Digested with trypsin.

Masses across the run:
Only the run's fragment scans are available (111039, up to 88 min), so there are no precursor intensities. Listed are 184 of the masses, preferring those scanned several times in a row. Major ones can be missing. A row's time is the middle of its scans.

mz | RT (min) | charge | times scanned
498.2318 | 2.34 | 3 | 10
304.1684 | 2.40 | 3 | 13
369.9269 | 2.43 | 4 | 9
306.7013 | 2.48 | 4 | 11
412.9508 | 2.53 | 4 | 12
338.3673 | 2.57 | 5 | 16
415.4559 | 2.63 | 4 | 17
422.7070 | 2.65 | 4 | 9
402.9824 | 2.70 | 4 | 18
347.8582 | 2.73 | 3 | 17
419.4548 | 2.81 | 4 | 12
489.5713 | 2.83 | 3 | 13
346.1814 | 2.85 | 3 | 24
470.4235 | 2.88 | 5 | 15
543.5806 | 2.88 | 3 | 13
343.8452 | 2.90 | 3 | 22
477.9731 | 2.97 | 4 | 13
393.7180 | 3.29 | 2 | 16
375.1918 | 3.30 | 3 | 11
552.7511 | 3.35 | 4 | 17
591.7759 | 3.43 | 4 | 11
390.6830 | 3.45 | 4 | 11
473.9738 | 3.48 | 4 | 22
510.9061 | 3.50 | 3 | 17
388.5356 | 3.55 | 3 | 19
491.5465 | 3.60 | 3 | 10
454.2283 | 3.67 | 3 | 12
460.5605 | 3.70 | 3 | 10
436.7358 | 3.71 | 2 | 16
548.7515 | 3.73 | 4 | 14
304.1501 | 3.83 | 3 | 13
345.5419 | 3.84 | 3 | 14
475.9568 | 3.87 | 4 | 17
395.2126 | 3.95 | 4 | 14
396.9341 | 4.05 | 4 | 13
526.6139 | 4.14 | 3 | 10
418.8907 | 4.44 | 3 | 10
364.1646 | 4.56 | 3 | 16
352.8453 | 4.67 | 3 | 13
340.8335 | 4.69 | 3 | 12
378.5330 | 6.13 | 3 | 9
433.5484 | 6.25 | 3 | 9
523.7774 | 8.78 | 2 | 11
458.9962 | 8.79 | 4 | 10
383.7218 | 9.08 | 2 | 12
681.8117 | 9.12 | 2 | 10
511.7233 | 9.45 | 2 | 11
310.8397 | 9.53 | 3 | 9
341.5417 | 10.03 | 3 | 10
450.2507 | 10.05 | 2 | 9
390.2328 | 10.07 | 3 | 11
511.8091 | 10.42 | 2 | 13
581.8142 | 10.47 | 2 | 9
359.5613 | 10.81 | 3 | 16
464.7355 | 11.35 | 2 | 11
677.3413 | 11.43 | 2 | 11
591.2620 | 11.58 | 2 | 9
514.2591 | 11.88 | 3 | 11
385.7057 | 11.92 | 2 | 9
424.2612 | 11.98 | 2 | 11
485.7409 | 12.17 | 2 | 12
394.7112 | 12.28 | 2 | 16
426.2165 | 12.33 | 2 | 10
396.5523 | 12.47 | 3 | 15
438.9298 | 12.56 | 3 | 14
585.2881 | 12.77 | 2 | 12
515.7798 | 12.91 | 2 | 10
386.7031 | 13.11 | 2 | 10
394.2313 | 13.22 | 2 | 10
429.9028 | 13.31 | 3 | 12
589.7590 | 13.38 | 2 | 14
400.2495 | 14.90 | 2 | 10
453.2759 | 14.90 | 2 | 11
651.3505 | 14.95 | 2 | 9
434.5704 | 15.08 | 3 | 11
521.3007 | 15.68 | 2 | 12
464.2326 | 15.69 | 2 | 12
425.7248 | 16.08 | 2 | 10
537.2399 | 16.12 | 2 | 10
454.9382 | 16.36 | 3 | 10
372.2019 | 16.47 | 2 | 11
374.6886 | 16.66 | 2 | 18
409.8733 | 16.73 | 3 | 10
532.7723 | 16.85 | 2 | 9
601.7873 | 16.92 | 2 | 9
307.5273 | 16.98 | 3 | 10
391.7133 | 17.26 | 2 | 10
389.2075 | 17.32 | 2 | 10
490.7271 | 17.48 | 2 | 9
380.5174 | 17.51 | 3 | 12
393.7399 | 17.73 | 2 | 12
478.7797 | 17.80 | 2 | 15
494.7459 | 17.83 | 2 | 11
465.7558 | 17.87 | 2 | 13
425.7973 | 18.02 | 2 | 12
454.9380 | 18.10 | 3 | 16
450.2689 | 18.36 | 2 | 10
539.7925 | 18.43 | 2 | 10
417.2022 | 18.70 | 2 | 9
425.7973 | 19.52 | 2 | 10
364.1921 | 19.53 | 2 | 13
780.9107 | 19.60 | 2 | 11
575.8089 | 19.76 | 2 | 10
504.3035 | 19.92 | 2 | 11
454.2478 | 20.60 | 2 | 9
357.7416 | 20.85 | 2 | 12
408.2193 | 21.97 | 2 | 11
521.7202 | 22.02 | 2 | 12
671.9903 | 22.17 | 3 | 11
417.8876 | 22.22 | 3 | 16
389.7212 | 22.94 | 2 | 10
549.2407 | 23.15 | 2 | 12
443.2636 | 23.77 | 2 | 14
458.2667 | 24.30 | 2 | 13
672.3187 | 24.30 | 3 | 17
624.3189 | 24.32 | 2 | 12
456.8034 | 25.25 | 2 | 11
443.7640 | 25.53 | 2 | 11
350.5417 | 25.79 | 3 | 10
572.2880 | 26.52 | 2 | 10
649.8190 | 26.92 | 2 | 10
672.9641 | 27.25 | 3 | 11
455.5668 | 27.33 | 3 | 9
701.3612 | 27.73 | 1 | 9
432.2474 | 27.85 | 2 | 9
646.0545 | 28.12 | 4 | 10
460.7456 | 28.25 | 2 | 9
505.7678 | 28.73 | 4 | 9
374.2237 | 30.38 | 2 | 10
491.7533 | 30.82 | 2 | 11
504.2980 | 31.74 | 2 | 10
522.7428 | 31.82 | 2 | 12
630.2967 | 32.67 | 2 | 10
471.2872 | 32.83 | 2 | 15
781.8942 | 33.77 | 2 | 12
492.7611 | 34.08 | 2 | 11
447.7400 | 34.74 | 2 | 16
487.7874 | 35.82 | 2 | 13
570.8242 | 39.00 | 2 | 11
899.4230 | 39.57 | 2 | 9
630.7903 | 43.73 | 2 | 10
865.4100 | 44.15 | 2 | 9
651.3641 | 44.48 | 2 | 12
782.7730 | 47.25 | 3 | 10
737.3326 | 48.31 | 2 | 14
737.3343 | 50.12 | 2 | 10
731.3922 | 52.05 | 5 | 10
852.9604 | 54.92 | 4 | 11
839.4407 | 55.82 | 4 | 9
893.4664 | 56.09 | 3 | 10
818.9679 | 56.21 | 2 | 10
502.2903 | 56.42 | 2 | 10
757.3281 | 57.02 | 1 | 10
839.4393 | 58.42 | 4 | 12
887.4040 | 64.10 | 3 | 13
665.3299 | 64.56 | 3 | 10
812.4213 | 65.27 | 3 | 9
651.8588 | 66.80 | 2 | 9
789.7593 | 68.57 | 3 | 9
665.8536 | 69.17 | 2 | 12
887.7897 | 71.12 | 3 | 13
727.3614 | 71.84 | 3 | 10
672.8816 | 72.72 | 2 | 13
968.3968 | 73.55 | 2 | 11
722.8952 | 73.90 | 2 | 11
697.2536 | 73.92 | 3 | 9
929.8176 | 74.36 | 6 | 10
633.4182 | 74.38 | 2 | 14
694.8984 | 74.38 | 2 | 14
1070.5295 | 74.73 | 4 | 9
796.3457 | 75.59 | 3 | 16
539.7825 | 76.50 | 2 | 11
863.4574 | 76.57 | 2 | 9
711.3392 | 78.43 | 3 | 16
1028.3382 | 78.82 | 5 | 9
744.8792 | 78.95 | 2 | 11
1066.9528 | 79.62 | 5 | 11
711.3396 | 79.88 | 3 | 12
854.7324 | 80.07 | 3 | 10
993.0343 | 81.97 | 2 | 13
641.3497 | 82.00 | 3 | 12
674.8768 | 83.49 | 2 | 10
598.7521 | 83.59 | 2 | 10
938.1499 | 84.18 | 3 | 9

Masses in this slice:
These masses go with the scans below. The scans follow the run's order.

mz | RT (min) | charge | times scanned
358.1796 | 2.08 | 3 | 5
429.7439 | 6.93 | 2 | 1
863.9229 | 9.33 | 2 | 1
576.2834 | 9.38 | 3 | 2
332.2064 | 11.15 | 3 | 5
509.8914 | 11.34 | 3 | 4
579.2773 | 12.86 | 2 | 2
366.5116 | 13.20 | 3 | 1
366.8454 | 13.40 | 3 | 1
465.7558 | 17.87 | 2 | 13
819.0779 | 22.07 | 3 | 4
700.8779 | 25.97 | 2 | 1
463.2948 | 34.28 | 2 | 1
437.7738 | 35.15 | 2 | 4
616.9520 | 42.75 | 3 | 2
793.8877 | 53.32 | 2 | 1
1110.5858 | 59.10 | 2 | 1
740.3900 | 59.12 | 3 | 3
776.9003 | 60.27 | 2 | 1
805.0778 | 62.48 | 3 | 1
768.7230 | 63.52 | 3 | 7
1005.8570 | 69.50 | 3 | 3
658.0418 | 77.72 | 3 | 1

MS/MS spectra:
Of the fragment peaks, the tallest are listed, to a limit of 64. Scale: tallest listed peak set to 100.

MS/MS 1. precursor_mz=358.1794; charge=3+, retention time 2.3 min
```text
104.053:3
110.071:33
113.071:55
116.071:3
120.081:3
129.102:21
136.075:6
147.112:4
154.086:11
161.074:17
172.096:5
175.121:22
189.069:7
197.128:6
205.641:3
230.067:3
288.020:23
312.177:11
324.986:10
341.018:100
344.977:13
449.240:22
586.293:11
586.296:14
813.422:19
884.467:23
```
Matched peaks:
  175.121 y1
  312.177 y2
  449.240 y3
  586.296 y4
  813.422 y7
  884.467 y8
  189.069 b2
  161.074 a2
  104.053 M immonium
  110.071 H immonium
Peptide call: GMAGGLHHHR (0.99)

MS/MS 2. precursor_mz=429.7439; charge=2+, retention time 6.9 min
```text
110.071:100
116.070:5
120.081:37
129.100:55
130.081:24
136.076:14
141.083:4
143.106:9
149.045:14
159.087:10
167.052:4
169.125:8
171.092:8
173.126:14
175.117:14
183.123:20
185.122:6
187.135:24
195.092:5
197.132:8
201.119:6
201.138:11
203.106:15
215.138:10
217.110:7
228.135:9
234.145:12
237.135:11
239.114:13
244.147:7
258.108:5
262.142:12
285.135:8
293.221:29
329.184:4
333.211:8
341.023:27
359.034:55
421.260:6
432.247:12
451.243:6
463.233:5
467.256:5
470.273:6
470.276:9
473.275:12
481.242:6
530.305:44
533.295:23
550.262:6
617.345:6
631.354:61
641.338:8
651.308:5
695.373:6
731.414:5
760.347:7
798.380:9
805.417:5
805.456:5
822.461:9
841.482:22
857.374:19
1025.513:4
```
Matched peaks:
  175.117 y1
  530.305 y5
  631.354 y6
  228.135 b3
  329.184 b4
Peptide call: GGLTGGIQR (0.70)
Probably mixed in: HTIESTFHVSK (3+), giving y2 234.145, b2 239.114, y3 333.211, y4 470.273, b4 481.242, y5 617.345, y7 805.417

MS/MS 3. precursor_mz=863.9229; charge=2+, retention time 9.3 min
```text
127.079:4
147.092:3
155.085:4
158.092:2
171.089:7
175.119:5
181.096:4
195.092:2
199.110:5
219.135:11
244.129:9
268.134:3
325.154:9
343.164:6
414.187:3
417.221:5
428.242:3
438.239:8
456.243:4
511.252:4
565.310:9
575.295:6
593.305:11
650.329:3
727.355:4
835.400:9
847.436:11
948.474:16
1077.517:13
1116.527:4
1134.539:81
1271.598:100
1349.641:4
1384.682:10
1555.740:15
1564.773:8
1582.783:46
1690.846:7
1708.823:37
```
Matched peaks:
  175.119 y1
  417.221 y4
  948.474 y9
  1077.517 y10
  1134.539 y11
  1271.598 y12
  1384.682 y13
  1582.783 y15
  343.164 b4
  456.243 b5
  593.305 b6
  650.329 b7
  158.092 y1-NH3
  1116.527 y11-H2O
  1564.773 y15-H2O
  325.154 b4-H2O
  438.239 b5-H2O
  575.295 b6-H2O
  565.310 a6
  181.096 internal-PT-H2O
  199.110 internal-PT
Peptide call: GSPTLHGETSTLENAGR (0.99)

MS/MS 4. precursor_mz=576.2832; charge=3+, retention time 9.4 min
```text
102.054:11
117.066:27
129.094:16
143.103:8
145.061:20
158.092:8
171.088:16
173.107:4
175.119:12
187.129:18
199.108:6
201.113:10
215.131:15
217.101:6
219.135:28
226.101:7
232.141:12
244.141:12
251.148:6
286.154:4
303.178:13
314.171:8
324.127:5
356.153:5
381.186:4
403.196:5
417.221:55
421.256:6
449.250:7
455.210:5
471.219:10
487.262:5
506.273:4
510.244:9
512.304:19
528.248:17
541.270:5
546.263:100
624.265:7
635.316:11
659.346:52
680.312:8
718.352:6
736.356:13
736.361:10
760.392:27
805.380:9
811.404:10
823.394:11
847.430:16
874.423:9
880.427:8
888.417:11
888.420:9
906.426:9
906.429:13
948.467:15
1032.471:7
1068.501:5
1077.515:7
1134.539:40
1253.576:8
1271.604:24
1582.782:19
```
Same neutral mass as scan 3, at another charge and at about the same time. Recurring here: that scan's y1, y4, y9, y10, y11, y12 and y15.
Matched peaks:
  175.119 y1
  232.141 y2
  303.178 y3
  417.221 y4
  546.263 y5
  659.346 y6
  760.392 y7
  847.430 y8
  948.467 y9
  1077.515 y10
  1134.539 y11
  1271.604 y12
  1582.782 y15
  145.061 b2
  880.427 b9
  1068.501 b11
  158.092 y1-NH3
  286.154 y3-NH3
  528.248 y5-H2O
  1253.576 y12-H2O
  381.186 b8-H2O++
  117.066 a2
  199.108 internal-PT
  251.148 internal-LH
  324.127 internal-HGE
  449.250 internal-PTLH
  506.273 internal-PTLHG
  635.316 internal-PTLHGE
  102.054 E immonium
Peptide call: GSPTLHGETSTLENAGR (0.99)

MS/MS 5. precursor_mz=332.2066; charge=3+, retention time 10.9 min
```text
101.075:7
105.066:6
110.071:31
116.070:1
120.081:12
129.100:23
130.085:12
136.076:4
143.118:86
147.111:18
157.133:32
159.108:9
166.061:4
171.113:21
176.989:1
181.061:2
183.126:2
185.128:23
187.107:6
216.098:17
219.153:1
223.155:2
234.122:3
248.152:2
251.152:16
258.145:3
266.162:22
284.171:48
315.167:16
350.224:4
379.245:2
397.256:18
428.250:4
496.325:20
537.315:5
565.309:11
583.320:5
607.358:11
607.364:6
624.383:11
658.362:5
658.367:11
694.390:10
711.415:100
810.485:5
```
Matched peaks:
  147.111 y1
  284.171 y2
  397.256 y3
  496.325 y4
  624.383 y5
  711.415 y6
  810.485 y7
  185.128 b2
  130.085 y1-NH3
  266.162 y2-H2O
  379.245 y3-H2O
  607.358 y5-NH3
  694.390 y6-NH3
  157.133 a2
  143.118 internal-AV-CO
  171.113 internal-AV
  187.107 internal-VS
  216.098 internal-SQ
  223.155 internal-IH-CO
  251.152 internal-IH
  258.145 internal-AVS
  315.167 internal-VSQ
  428.250 internal-SQVI
  110.071 H immonium
Peptide call: LAVSQVIHK (0.99)

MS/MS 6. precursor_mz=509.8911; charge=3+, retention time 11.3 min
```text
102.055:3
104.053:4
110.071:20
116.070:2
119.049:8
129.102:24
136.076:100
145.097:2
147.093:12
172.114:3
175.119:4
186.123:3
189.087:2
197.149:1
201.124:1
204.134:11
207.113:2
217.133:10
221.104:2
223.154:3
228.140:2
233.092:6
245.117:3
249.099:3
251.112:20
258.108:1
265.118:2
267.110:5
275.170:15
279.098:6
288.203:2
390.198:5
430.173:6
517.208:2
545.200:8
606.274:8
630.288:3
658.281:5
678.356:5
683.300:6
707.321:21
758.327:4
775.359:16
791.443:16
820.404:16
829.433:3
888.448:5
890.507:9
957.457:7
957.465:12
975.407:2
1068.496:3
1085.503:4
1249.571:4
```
Matched peaks:
  204.134 y2
  275.170 y3
  390.198 y4
  606.274 y6
  707.321 y7
  820.404 y8
  957.465 y9
  1249.571 y11
  279.098 b2
  129.102 y1-H2O
  186.123 y2-H2O
  1068.496 y10-H2O
  189.087 internal-TS
  249.099 internal-EH-H2O
  267.110 internal-EH
  430.173 internal-YEH
  545.200 internal-DYEH
  102.055 E immonium
  110.071 H immonium
  136.076 Y immonium
Peptide call: YDYEHLTSEDAGK (0.99)

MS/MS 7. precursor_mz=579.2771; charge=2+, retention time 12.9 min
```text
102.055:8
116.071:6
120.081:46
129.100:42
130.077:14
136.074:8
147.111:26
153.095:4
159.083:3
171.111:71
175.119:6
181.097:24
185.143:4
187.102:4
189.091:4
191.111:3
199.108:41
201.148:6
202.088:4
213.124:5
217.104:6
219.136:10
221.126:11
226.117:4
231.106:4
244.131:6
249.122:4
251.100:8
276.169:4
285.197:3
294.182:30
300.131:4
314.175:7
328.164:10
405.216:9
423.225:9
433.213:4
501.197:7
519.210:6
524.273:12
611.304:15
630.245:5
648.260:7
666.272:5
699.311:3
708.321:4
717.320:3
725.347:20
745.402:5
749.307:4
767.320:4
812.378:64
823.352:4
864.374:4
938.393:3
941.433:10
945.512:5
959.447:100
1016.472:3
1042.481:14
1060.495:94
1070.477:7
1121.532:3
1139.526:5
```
Matched peaks:
  147.111 y1
  294.182 y2
  423.225 y3
  524.273 y4
  611.304 y5
  725.347 y6
  812.378 y7
  959.447 y8
  1060.495 y9
  199.108 b2
  433.213 b4
  864.374 b8
  276.169 y2-H2O
  405.216 y3-H2O
  708.321 y6-NH3
  941.433 y8-H2O
  1042.481 y9-H2O
  181.097 b2-H2O
  328.164 b3-H2O
  717.320 b7-H2O
  171.111 a2
  249.122 internal-TF
  102.055 E immonium
  120.081 F immonium
Peptide call: PTFSNSTEFK (0.99)

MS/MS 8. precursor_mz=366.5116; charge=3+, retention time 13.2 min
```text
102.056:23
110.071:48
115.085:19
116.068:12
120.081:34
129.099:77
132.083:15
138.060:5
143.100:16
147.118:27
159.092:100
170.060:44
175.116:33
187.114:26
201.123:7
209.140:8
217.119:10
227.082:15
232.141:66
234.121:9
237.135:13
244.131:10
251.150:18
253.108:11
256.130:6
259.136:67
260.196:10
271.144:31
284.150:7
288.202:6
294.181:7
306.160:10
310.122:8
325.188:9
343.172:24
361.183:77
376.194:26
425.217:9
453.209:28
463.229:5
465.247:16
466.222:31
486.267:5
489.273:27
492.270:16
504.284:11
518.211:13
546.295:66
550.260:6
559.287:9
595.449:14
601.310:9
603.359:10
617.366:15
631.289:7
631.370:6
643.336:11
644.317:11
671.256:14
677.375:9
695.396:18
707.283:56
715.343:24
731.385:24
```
Matched peaks:
  175.116 y1
  232.141 y2
  361.183 y3
  644.317 y5
  453.209 b4
  550.260 b5
  343.172 y3-H2O
  425.217 a4
  102.056 E immonium
  110.071 H immonium
  159.092 W immonium
Peptide call: DTHVPWEGR as its M+1 isotope (0.98)

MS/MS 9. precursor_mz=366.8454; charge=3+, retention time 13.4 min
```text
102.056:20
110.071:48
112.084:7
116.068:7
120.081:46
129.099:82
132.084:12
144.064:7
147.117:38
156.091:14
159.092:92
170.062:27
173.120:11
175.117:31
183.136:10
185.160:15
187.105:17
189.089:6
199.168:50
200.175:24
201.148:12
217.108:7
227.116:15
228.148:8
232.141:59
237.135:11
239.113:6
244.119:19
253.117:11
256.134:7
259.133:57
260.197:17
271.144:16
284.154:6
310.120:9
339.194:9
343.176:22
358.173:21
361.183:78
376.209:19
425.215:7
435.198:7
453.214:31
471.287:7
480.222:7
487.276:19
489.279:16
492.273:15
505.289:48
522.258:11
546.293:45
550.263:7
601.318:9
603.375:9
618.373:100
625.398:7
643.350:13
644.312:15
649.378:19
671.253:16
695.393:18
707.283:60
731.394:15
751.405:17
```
Matched peaks:
  175.117 y1
  232.141 y2
  361.183 y3
  644.312 y5
  453.214 b4
  550.263 b5
  343.176 y3-H2O
  435.198 b4-H2O
  189.089 a2
  425.215 a4
  102.056 E immonium
  110.071 H immonium
  159.092 W immonium
Peptide call: DTHVPWEGR as its M+2 isotope (0.98)

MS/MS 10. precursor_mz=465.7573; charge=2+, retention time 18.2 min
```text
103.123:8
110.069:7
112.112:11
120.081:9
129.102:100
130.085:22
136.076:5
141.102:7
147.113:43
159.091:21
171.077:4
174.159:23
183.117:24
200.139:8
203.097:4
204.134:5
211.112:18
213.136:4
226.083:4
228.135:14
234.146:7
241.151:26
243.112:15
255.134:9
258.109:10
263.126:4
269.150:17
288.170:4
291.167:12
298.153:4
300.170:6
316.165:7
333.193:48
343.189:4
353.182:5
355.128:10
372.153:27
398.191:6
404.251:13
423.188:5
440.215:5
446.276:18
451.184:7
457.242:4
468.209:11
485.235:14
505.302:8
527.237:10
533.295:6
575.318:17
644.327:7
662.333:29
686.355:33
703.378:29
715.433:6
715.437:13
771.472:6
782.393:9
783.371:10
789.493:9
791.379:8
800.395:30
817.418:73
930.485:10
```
Matched peaks:
  147.113 y1
  333.193 y2
  446.276 y3
  575.318 y4
  703.378 y5
  817.418 y6
  228.135 b2
  485.235 b4
  129.102 y1-H2O
  130.085 y1-NH3
  316.165 y2-NH3
  686.355 y5-NH3
  343.189 y5-H2O++
  800.395 y6-NH3
  468.209 b4-NH3
  200.139 a2
  457.242 precursor-NH3++
  258.109 internal-QE
  300.170 internal-IW
  372.153 internal-NQE
  159.091 W immonium
Peptide call: LNQEIWK (0.99)

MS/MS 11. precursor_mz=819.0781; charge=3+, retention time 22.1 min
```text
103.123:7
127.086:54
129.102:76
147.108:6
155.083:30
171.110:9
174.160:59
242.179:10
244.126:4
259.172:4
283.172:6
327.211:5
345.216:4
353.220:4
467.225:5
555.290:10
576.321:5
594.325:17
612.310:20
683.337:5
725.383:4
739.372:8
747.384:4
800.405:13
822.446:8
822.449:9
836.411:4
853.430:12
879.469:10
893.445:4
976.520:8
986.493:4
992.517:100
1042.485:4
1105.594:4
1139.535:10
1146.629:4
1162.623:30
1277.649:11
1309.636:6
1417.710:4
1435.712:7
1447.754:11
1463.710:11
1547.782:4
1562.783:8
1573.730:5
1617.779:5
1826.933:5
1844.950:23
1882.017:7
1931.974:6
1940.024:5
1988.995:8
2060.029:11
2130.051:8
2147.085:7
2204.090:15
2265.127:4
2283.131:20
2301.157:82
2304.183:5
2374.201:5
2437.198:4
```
Matched peaks: none made
Peptide call: no peptide assigned

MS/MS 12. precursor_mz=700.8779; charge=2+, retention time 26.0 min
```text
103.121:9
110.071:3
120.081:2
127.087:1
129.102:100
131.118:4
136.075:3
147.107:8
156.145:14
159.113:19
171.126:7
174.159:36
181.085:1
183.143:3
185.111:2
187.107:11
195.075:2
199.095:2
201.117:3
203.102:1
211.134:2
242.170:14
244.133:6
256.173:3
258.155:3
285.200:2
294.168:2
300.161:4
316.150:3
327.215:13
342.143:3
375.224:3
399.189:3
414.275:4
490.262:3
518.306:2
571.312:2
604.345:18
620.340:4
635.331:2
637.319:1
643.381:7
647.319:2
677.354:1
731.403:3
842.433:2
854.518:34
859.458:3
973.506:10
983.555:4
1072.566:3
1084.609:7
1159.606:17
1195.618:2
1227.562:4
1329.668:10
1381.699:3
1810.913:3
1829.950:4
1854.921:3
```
Matched peaks:
  490.262 y4
  731.403 y6
  859.458 y7
  973.506 y8
  1072.566 y9
  1159.606 y10
  842.433 y7-NH3
  635.331 y11-H2O++
Peptide call: LQSVNQQLDSLR (0.90)

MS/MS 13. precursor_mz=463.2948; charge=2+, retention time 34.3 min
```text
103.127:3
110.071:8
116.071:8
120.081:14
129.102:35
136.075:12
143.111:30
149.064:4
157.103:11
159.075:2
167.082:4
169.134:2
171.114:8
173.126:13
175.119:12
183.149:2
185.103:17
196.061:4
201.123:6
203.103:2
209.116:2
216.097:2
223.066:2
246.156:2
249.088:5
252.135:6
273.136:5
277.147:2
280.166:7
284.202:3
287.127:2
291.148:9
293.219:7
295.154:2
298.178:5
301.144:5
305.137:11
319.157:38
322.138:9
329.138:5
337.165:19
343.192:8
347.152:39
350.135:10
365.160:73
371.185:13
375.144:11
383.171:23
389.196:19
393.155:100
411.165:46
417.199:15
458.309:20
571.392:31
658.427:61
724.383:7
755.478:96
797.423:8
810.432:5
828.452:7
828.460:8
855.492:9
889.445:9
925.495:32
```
Matched peaks:
  175.119 y1
  246.156 y2
  458.309 y4
  571.392 y5
  658.427 y6
  755.478 y7
  171.114 b2
  280.166 internal-PSL-H2O
  298.178 internal-PSL
Peptide call: AVPSLVLAR (0.99)

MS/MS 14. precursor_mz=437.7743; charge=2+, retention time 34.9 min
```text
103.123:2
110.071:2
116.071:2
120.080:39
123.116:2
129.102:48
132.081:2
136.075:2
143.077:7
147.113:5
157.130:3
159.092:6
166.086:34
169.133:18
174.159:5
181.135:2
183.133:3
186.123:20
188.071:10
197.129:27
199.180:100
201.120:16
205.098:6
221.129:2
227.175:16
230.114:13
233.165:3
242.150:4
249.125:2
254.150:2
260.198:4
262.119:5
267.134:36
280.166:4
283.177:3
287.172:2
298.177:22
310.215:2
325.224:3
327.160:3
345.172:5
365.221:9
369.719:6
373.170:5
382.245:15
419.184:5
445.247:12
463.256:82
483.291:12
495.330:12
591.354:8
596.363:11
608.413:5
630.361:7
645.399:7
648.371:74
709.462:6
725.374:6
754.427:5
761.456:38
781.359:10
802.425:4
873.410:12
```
Matched peaks:
  166.086 y1
  267.134 y2
  463.256 y4
  591.354 y5
  648.371 y6
  761.456 y7
  227.175 b2
  608.413 b6
  709.462 b7
  249.125 y2-H2O
  445.247 y4-H2O
  287.172 y5-H2O++
  630.361 y6-H2O
  199.180 a2
  169.133 internal-PV-CO
  186.123 internal-GK
  197.129 internal-PV
  280.166 internal-PVT-H2O
  283.177 internal-GKP
  298.177 internal-PVT
  325.224 internal-KPV
  382.245 internal-GKPV
  120.080 F immonium
Peptide call: LLGKPVTF (0.99)

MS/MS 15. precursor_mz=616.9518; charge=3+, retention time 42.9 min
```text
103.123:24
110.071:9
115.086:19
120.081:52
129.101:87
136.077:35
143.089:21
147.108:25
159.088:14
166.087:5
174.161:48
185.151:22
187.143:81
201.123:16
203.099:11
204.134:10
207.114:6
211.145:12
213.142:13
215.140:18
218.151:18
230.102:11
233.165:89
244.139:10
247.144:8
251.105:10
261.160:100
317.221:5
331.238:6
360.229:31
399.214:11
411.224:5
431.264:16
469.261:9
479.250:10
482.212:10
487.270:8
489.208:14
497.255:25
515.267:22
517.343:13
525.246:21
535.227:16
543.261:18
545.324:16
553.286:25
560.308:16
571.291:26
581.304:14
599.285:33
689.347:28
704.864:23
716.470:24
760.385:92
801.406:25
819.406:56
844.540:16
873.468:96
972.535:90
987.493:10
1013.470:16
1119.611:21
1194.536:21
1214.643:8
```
Matched peaks: none made
Peptide call: no reliable match
Part of the spectrum fits: IFVLAEENLGK (2+), giving y2 204.134, b2 261.160, y3 317.221, b3 360.229, y4 431.264, y5 560.308, y6 689.347, y7 760.385, y8 873.468, y9 972.535, y10 1119.611

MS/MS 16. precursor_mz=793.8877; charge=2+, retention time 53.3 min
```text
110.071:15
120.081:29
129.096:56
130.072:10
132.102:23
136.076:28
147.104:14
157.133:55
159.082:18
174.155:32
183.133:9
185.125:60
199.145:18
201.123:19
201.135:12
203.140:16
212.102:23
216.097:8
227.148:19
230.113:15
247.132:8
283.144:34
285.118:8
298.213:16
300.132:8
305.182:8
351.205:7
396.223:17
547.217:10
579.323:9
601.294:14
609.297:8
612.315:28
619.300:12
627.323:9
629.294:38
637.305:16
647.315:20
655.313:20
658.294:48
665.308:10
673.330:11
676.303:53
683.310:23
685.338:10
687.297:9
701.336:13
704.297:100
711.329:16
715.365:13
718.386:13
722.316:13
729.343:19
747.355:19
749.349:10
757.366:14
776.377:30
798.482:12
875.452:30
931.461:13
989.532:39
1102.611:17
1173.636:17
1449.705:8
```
Matched peaks:
  132.102 y1
  203.140 y2
  185.125 b2
  298.213 b3
  715.365 b8
  157.133 a2
  120.081 F immonium
  136.076 Y immonium
Peptide call: AIISGSADFYSNTGAL (0.60)

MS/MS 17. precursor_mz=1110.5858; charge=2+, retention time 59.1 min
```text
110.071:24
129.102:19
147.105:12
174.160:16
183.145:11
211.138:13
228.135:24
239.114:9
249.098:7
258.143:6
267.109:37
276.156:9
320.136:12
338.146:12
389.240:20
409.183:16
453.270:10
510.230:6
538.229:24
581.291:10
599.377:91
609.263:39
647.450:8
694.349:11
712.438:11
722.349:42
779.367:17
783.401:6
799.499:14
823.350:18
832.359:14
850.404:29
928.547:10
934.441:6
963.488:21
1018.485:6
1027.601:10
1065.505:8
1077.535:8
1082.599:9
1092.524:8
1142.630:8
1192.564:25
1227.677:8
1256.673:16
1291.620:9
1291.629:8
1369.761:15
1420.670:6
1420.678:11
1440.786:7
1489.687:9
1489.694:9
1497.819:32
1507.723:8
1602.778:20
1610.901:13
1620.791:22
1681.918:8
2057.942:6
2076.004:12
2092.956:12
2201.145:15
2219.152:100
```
Matched peaks:
  276.156 y2
  389.240 y3
  599.377 y5
  799.499 y7
  1027.601 y9
  1142.630 y10
  1256.673 y11
  1369.761 y12
  1440.786 y13
  1497.819 y14
  1610.901 y15
  267.109 b2
  338.146 b3
  409.183 b4
  538.229 b5
  609.263 b6
  722.349 b7
  779.367 b8
  850.404 b9
  963.488 b10
  1077.535 b11
  1192.564 b12
  1291.629 b13
  1420.670 b14
  1620.791 b16
  129.102 y1-H2O
  258.143 y2-H2O
  249.098 b2-H2O
  320.136 b3-H2O
  1489.694 b15-H2O
  1602.778 b16-H2O
  239.114 a2
  510.230 a5
  694.349 a7
  2219.152 precursor
  228.135 internal-LN
  453.270 internal-PILE
  110.071 H immonium
Peptide call: HEAAEALGALNDVESLPILEK as its M+1 isotope (0.99)

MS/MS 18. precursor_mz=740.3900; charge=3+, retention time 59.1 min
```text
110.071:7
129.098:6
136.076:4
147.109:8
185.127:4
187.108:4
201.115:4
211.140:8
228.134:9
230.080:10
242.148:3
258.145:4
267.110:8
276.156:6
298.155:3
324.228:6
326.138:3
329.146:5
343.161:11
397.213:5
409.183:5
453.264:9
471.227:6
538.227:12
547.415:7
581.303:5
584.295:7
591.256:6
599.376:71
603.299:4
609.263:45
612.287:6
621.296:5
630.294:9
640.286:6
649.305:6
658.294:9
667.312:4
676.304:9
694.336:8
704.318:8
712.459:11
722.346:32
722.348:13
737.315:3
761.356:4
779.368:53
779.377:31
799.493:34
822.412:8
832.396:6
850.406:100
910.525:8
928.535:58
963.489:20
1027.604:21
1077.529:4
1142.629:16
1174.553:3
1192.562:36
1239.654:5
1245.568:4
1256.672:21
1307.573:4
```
Matched peaks:
  276.156 y2
  599.376 y5
  712.459 y6
  799.493 y7
  928.535 y8
  1027.604 y9
  1142.629 y10
  1256.672 y11
  267.110 b2
  409.183 b4
  538.227 b5
  609.263 b6
  722.346 b7
  779.368 b8
  850.406 b9
  963.489 b10
  1077.529 b11
  1192.562 b12
  258.145 y2-H2O
  910.525 y8-H2O
  1239.654 y11-NH3
  591.256 b6-H2O
  761.356 b8-H2O
  832.396 b9-H2O
  1174.553 b12-H2O
  822.412 a9
  185.127 internal-AL
  228.134 internal-LN
  242.148 internal-ALG
  324.228 internal-LPI
  329.146 internal-NDV
  343.161 internal-LND
  110.071 H immonium
Peptide call: HEAAEALGALNDVESLPILEK (0.99)

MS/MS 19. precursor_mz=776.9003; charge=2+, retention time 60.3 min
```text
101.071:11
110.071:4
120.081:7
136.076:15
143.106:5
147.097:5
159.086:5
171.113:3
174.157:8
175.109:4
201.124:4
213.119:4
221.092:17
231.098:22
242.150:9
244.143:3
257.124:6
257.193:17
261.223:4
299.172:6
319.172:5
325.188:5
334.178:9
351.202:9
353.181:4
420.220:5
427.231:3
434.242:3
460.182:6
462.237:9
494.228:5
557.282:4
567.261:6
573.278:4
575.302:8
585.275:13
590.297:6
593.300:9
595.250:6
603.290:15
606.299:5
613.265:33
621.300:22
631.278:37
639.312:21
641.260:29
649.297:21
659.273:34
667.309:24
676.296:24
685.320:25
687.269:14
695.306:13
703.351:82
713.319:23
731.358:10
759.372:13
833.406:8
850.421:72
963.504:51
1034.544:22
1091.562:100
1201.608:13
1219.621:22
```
Matched peaks:
  319.172 y3
  420.220 y4
  606.299 y5
  703.351 y6
  850.421 y7
  963.504 y8
  1034.544 y9
  1091.562 y10
  1219.621 y11
  221.092 b2
  334.178 b3
  462.237 b4
  590.297 b6
  1201.608 y11-H2O
  434.242 a4
  171.113 internal-GL
  242.150 internal-LQ
  257.124 internal-QGA
  299.172 internal-GLQ
  101.071 Q immonium
  120.081 F immonium
  136.076 Y immonium
Peptide call: YGLQGAIFPWTSGR (0.99)

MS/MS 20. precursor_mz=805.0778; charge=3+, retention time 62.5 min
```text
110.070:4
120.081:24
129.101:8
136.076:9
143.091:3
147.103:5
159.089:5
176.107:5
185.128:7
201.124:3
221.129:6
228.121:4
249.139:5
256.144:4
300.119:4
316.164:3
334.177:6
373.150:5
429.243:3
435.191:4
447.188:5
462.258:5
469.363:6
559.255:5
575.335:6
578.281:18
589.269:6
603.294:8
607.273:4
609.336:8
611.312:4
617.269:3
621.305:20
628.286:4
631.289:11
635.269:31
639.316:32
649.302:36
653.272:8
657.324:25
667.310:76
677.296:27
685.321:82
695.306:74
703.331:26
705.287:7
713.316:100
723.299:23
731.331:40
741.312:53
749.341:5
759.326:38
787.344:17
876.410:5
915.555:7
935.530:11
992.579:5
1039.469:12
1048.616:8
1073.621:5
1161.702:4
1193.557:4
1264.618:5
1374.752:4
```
Matched peaks:
  462.258 y4
  575.335 y5
  915.555 y8
  1073.621 y10
  1374.752 y13
  876.410 b8
  1039.469 b9
  1193.557 b11
  129.101 y1-H2O
  221.129 a2
  110.070 H immonium
  120.081 F immonium
  136.076 Y immonium
Peptide call: FTGGQTHFYPGFSALNLIDVTK (0.90)
Probably mixed in: VFSILLGGVIPDHLK (2+), giving b3 334.177, y5 609.336, y9 935.530, y10 1048.616, y11 1161.702

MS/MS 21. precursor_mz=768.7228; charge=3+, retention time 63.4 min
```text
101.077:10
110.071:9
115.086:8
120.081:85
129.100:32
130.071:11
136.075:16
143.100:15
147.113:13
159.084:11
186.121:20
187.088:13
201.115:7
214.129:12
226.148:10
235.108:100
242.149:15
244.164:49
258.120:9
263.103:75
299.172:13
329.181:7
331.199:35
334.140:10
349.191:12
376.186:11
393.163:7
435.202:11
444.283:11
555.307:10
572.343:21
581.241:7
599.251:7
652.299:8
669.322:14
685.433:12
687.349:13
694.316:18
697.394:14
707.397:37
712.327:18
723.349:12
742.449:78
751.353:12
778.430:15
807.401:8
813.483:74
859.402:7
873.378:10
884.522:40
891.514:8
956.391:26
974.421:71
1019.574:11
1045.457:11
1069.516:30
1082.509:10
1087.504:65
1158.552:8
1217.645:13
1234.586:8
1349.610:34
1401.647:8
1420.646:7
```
Matched peaks:
  147.113 y1
  244.164 y2
  331.199 y3
  444.283 y4
  572.343 y5
  685.433 y6
  742.449 y7
  813.483 y8
  884.522 y9
  1217.645 y12
  263.103 b2
  376.186 b3
  873.378 b8
  974.421 b9
  1087.504 b10
  1234.586 b11
  1349.610 b12
  1420.646 b13
  214.129 y4-NH3++
  555.307 y5-NH3
  707.397 y14-H2O++
  235.108 a2
  242.149 internal-IQ
  299.172 internal-GIQ
  329.181 internal-QLS
  334.140 internal-FDA
  110.071 H immonium
  120.081 F immonium
Peptide call: DFLGDTHSTIFDAAAGIQLSPK (0.99)

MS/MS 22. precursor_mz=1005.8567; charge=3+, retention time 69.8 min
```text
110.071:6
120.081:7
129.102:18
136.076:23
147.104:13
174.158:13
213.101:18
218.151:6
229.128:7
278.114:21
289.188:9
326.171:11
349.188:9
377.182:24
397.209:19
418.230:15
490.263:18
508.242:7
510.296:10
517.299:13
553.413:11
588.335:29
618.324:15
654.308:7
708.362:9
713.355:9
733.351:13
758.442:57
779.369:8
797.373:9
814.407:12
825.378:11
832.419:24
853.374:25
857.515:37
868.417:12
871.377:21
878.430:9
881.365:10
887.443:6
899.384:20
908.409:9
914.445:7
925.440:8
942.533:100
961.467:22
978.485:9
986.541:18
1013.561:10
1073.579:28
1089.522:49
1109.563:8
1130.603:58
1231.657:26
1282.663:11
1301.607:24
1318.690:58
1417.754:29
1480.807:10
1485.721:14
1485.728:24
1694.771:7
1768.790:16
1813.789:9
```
Matched peaks:
  218.151 y2
  289.188 y3
  418.230 y4
  517.299 y5
  588.335 y6
  758.442 y8
  857.515 y9
  986.541 y10
  1073.579 y11
  1130.603 y12
  1231.657 y13
  1318.690 y14
  1417.754 y15
  278.114 b3
  377.182 b4
  490.263 b5
  618.324 b6
  733.351 b7
  832.419 b8
  961.467 b9
  1089.522 b10
  1301.607 b12
  1485.721 b14
  129.102 y1-H2O
  814.407 b8-H2O
  349.188 a4
  326.171 internal-PDI
  397.209 internal-PDIA
  510.296 internal-PDIAI
  136.076 Y immonium
Peptide call: GGYVLQDVEQPDIAIVSTGSEVGIAVEAAK (0.99)

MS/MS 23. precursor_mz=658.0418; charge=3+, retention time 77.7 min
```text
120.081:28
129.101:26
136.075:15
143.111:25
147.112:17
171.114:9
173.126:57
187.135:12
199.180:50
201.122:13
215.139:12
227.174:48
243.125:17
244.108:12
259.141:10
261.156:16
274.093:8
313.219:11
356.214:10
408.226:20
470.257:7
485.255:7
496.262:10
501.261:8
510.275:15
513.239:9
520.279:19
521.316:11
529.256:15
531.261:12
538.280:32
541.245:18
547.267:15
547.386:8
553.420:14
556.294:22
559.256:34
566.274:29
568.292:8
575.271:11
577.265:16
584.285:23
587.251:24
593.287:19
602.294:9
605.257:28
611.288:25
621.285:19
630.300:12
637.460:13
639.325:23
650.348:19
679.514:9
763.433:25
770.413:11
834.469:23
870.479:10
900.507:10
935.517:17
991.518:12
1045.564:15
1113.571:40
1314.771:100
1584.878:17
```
Matched peaks:
  147.112 y1
  261.156 y2
  408.226 y3
  650.348 y5
  763.433 y6
  834.469 y7
  935.517 y8
  227.174 b2
  129.101 y1-H2O
  1045.564 y9-H2O
  199.180 a2
  356.214 internal-LLE
  470.257 internal-LLEN
  120.081 F immonium
Peptide call: ILLLENVNQTAIEIFNK (0.99)

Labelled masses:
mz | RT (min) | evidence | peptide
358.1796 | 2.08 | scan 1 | GMAGGLHHHR
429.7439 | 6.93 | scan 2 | GGLTGGIQR (uncertain)
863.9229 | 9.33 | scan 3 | GSPTLHGETSTLENAGR
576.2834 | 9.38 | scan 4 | GSPTLHGETSTLENAGR
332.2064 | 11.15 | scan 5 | LAVSQVIHK
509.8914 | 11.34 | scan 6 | YDYEHLTSEDAGK
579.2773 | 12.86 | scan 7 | PTFSNSTEFK
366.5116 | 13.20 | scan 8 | DTHVPWEGR as its M+1 isotope
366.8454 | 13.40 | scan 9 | DTHVPWEGR as its M+2 isotope
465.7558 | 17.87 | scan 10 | LNQEIWK
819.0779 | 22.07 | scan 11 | unassigned
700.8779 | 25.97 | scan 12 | LQSVNQQLDSLR
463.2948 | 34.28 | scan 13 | AVPSLVLAR
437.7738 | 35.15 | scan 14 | LLGKPVTF
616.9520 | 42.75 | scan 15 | unassigned
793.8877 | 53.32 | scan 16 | AIISGSADFYSNTGAL (uncertain)
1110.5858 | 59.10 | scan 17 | HEAAEALGALNDVESLPILEK as its M+1 isotope
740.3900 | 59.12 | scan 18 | HEAAEALGALNDVESLPILEK
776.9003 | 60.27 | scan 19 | YGLQGAIFPWTSGR
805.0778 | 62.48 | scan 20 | FTGGQTHFYPGFSALNLIDVTK
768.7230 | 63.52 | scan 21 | DFLGDTHSTIFDAAAGIQLSPK
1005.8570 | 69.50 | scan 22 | GGYVLQDVEQPDIAIVSTGSEVGIAVEAAK
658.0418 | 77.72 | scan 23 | ILLLENVNQTAIEIFNK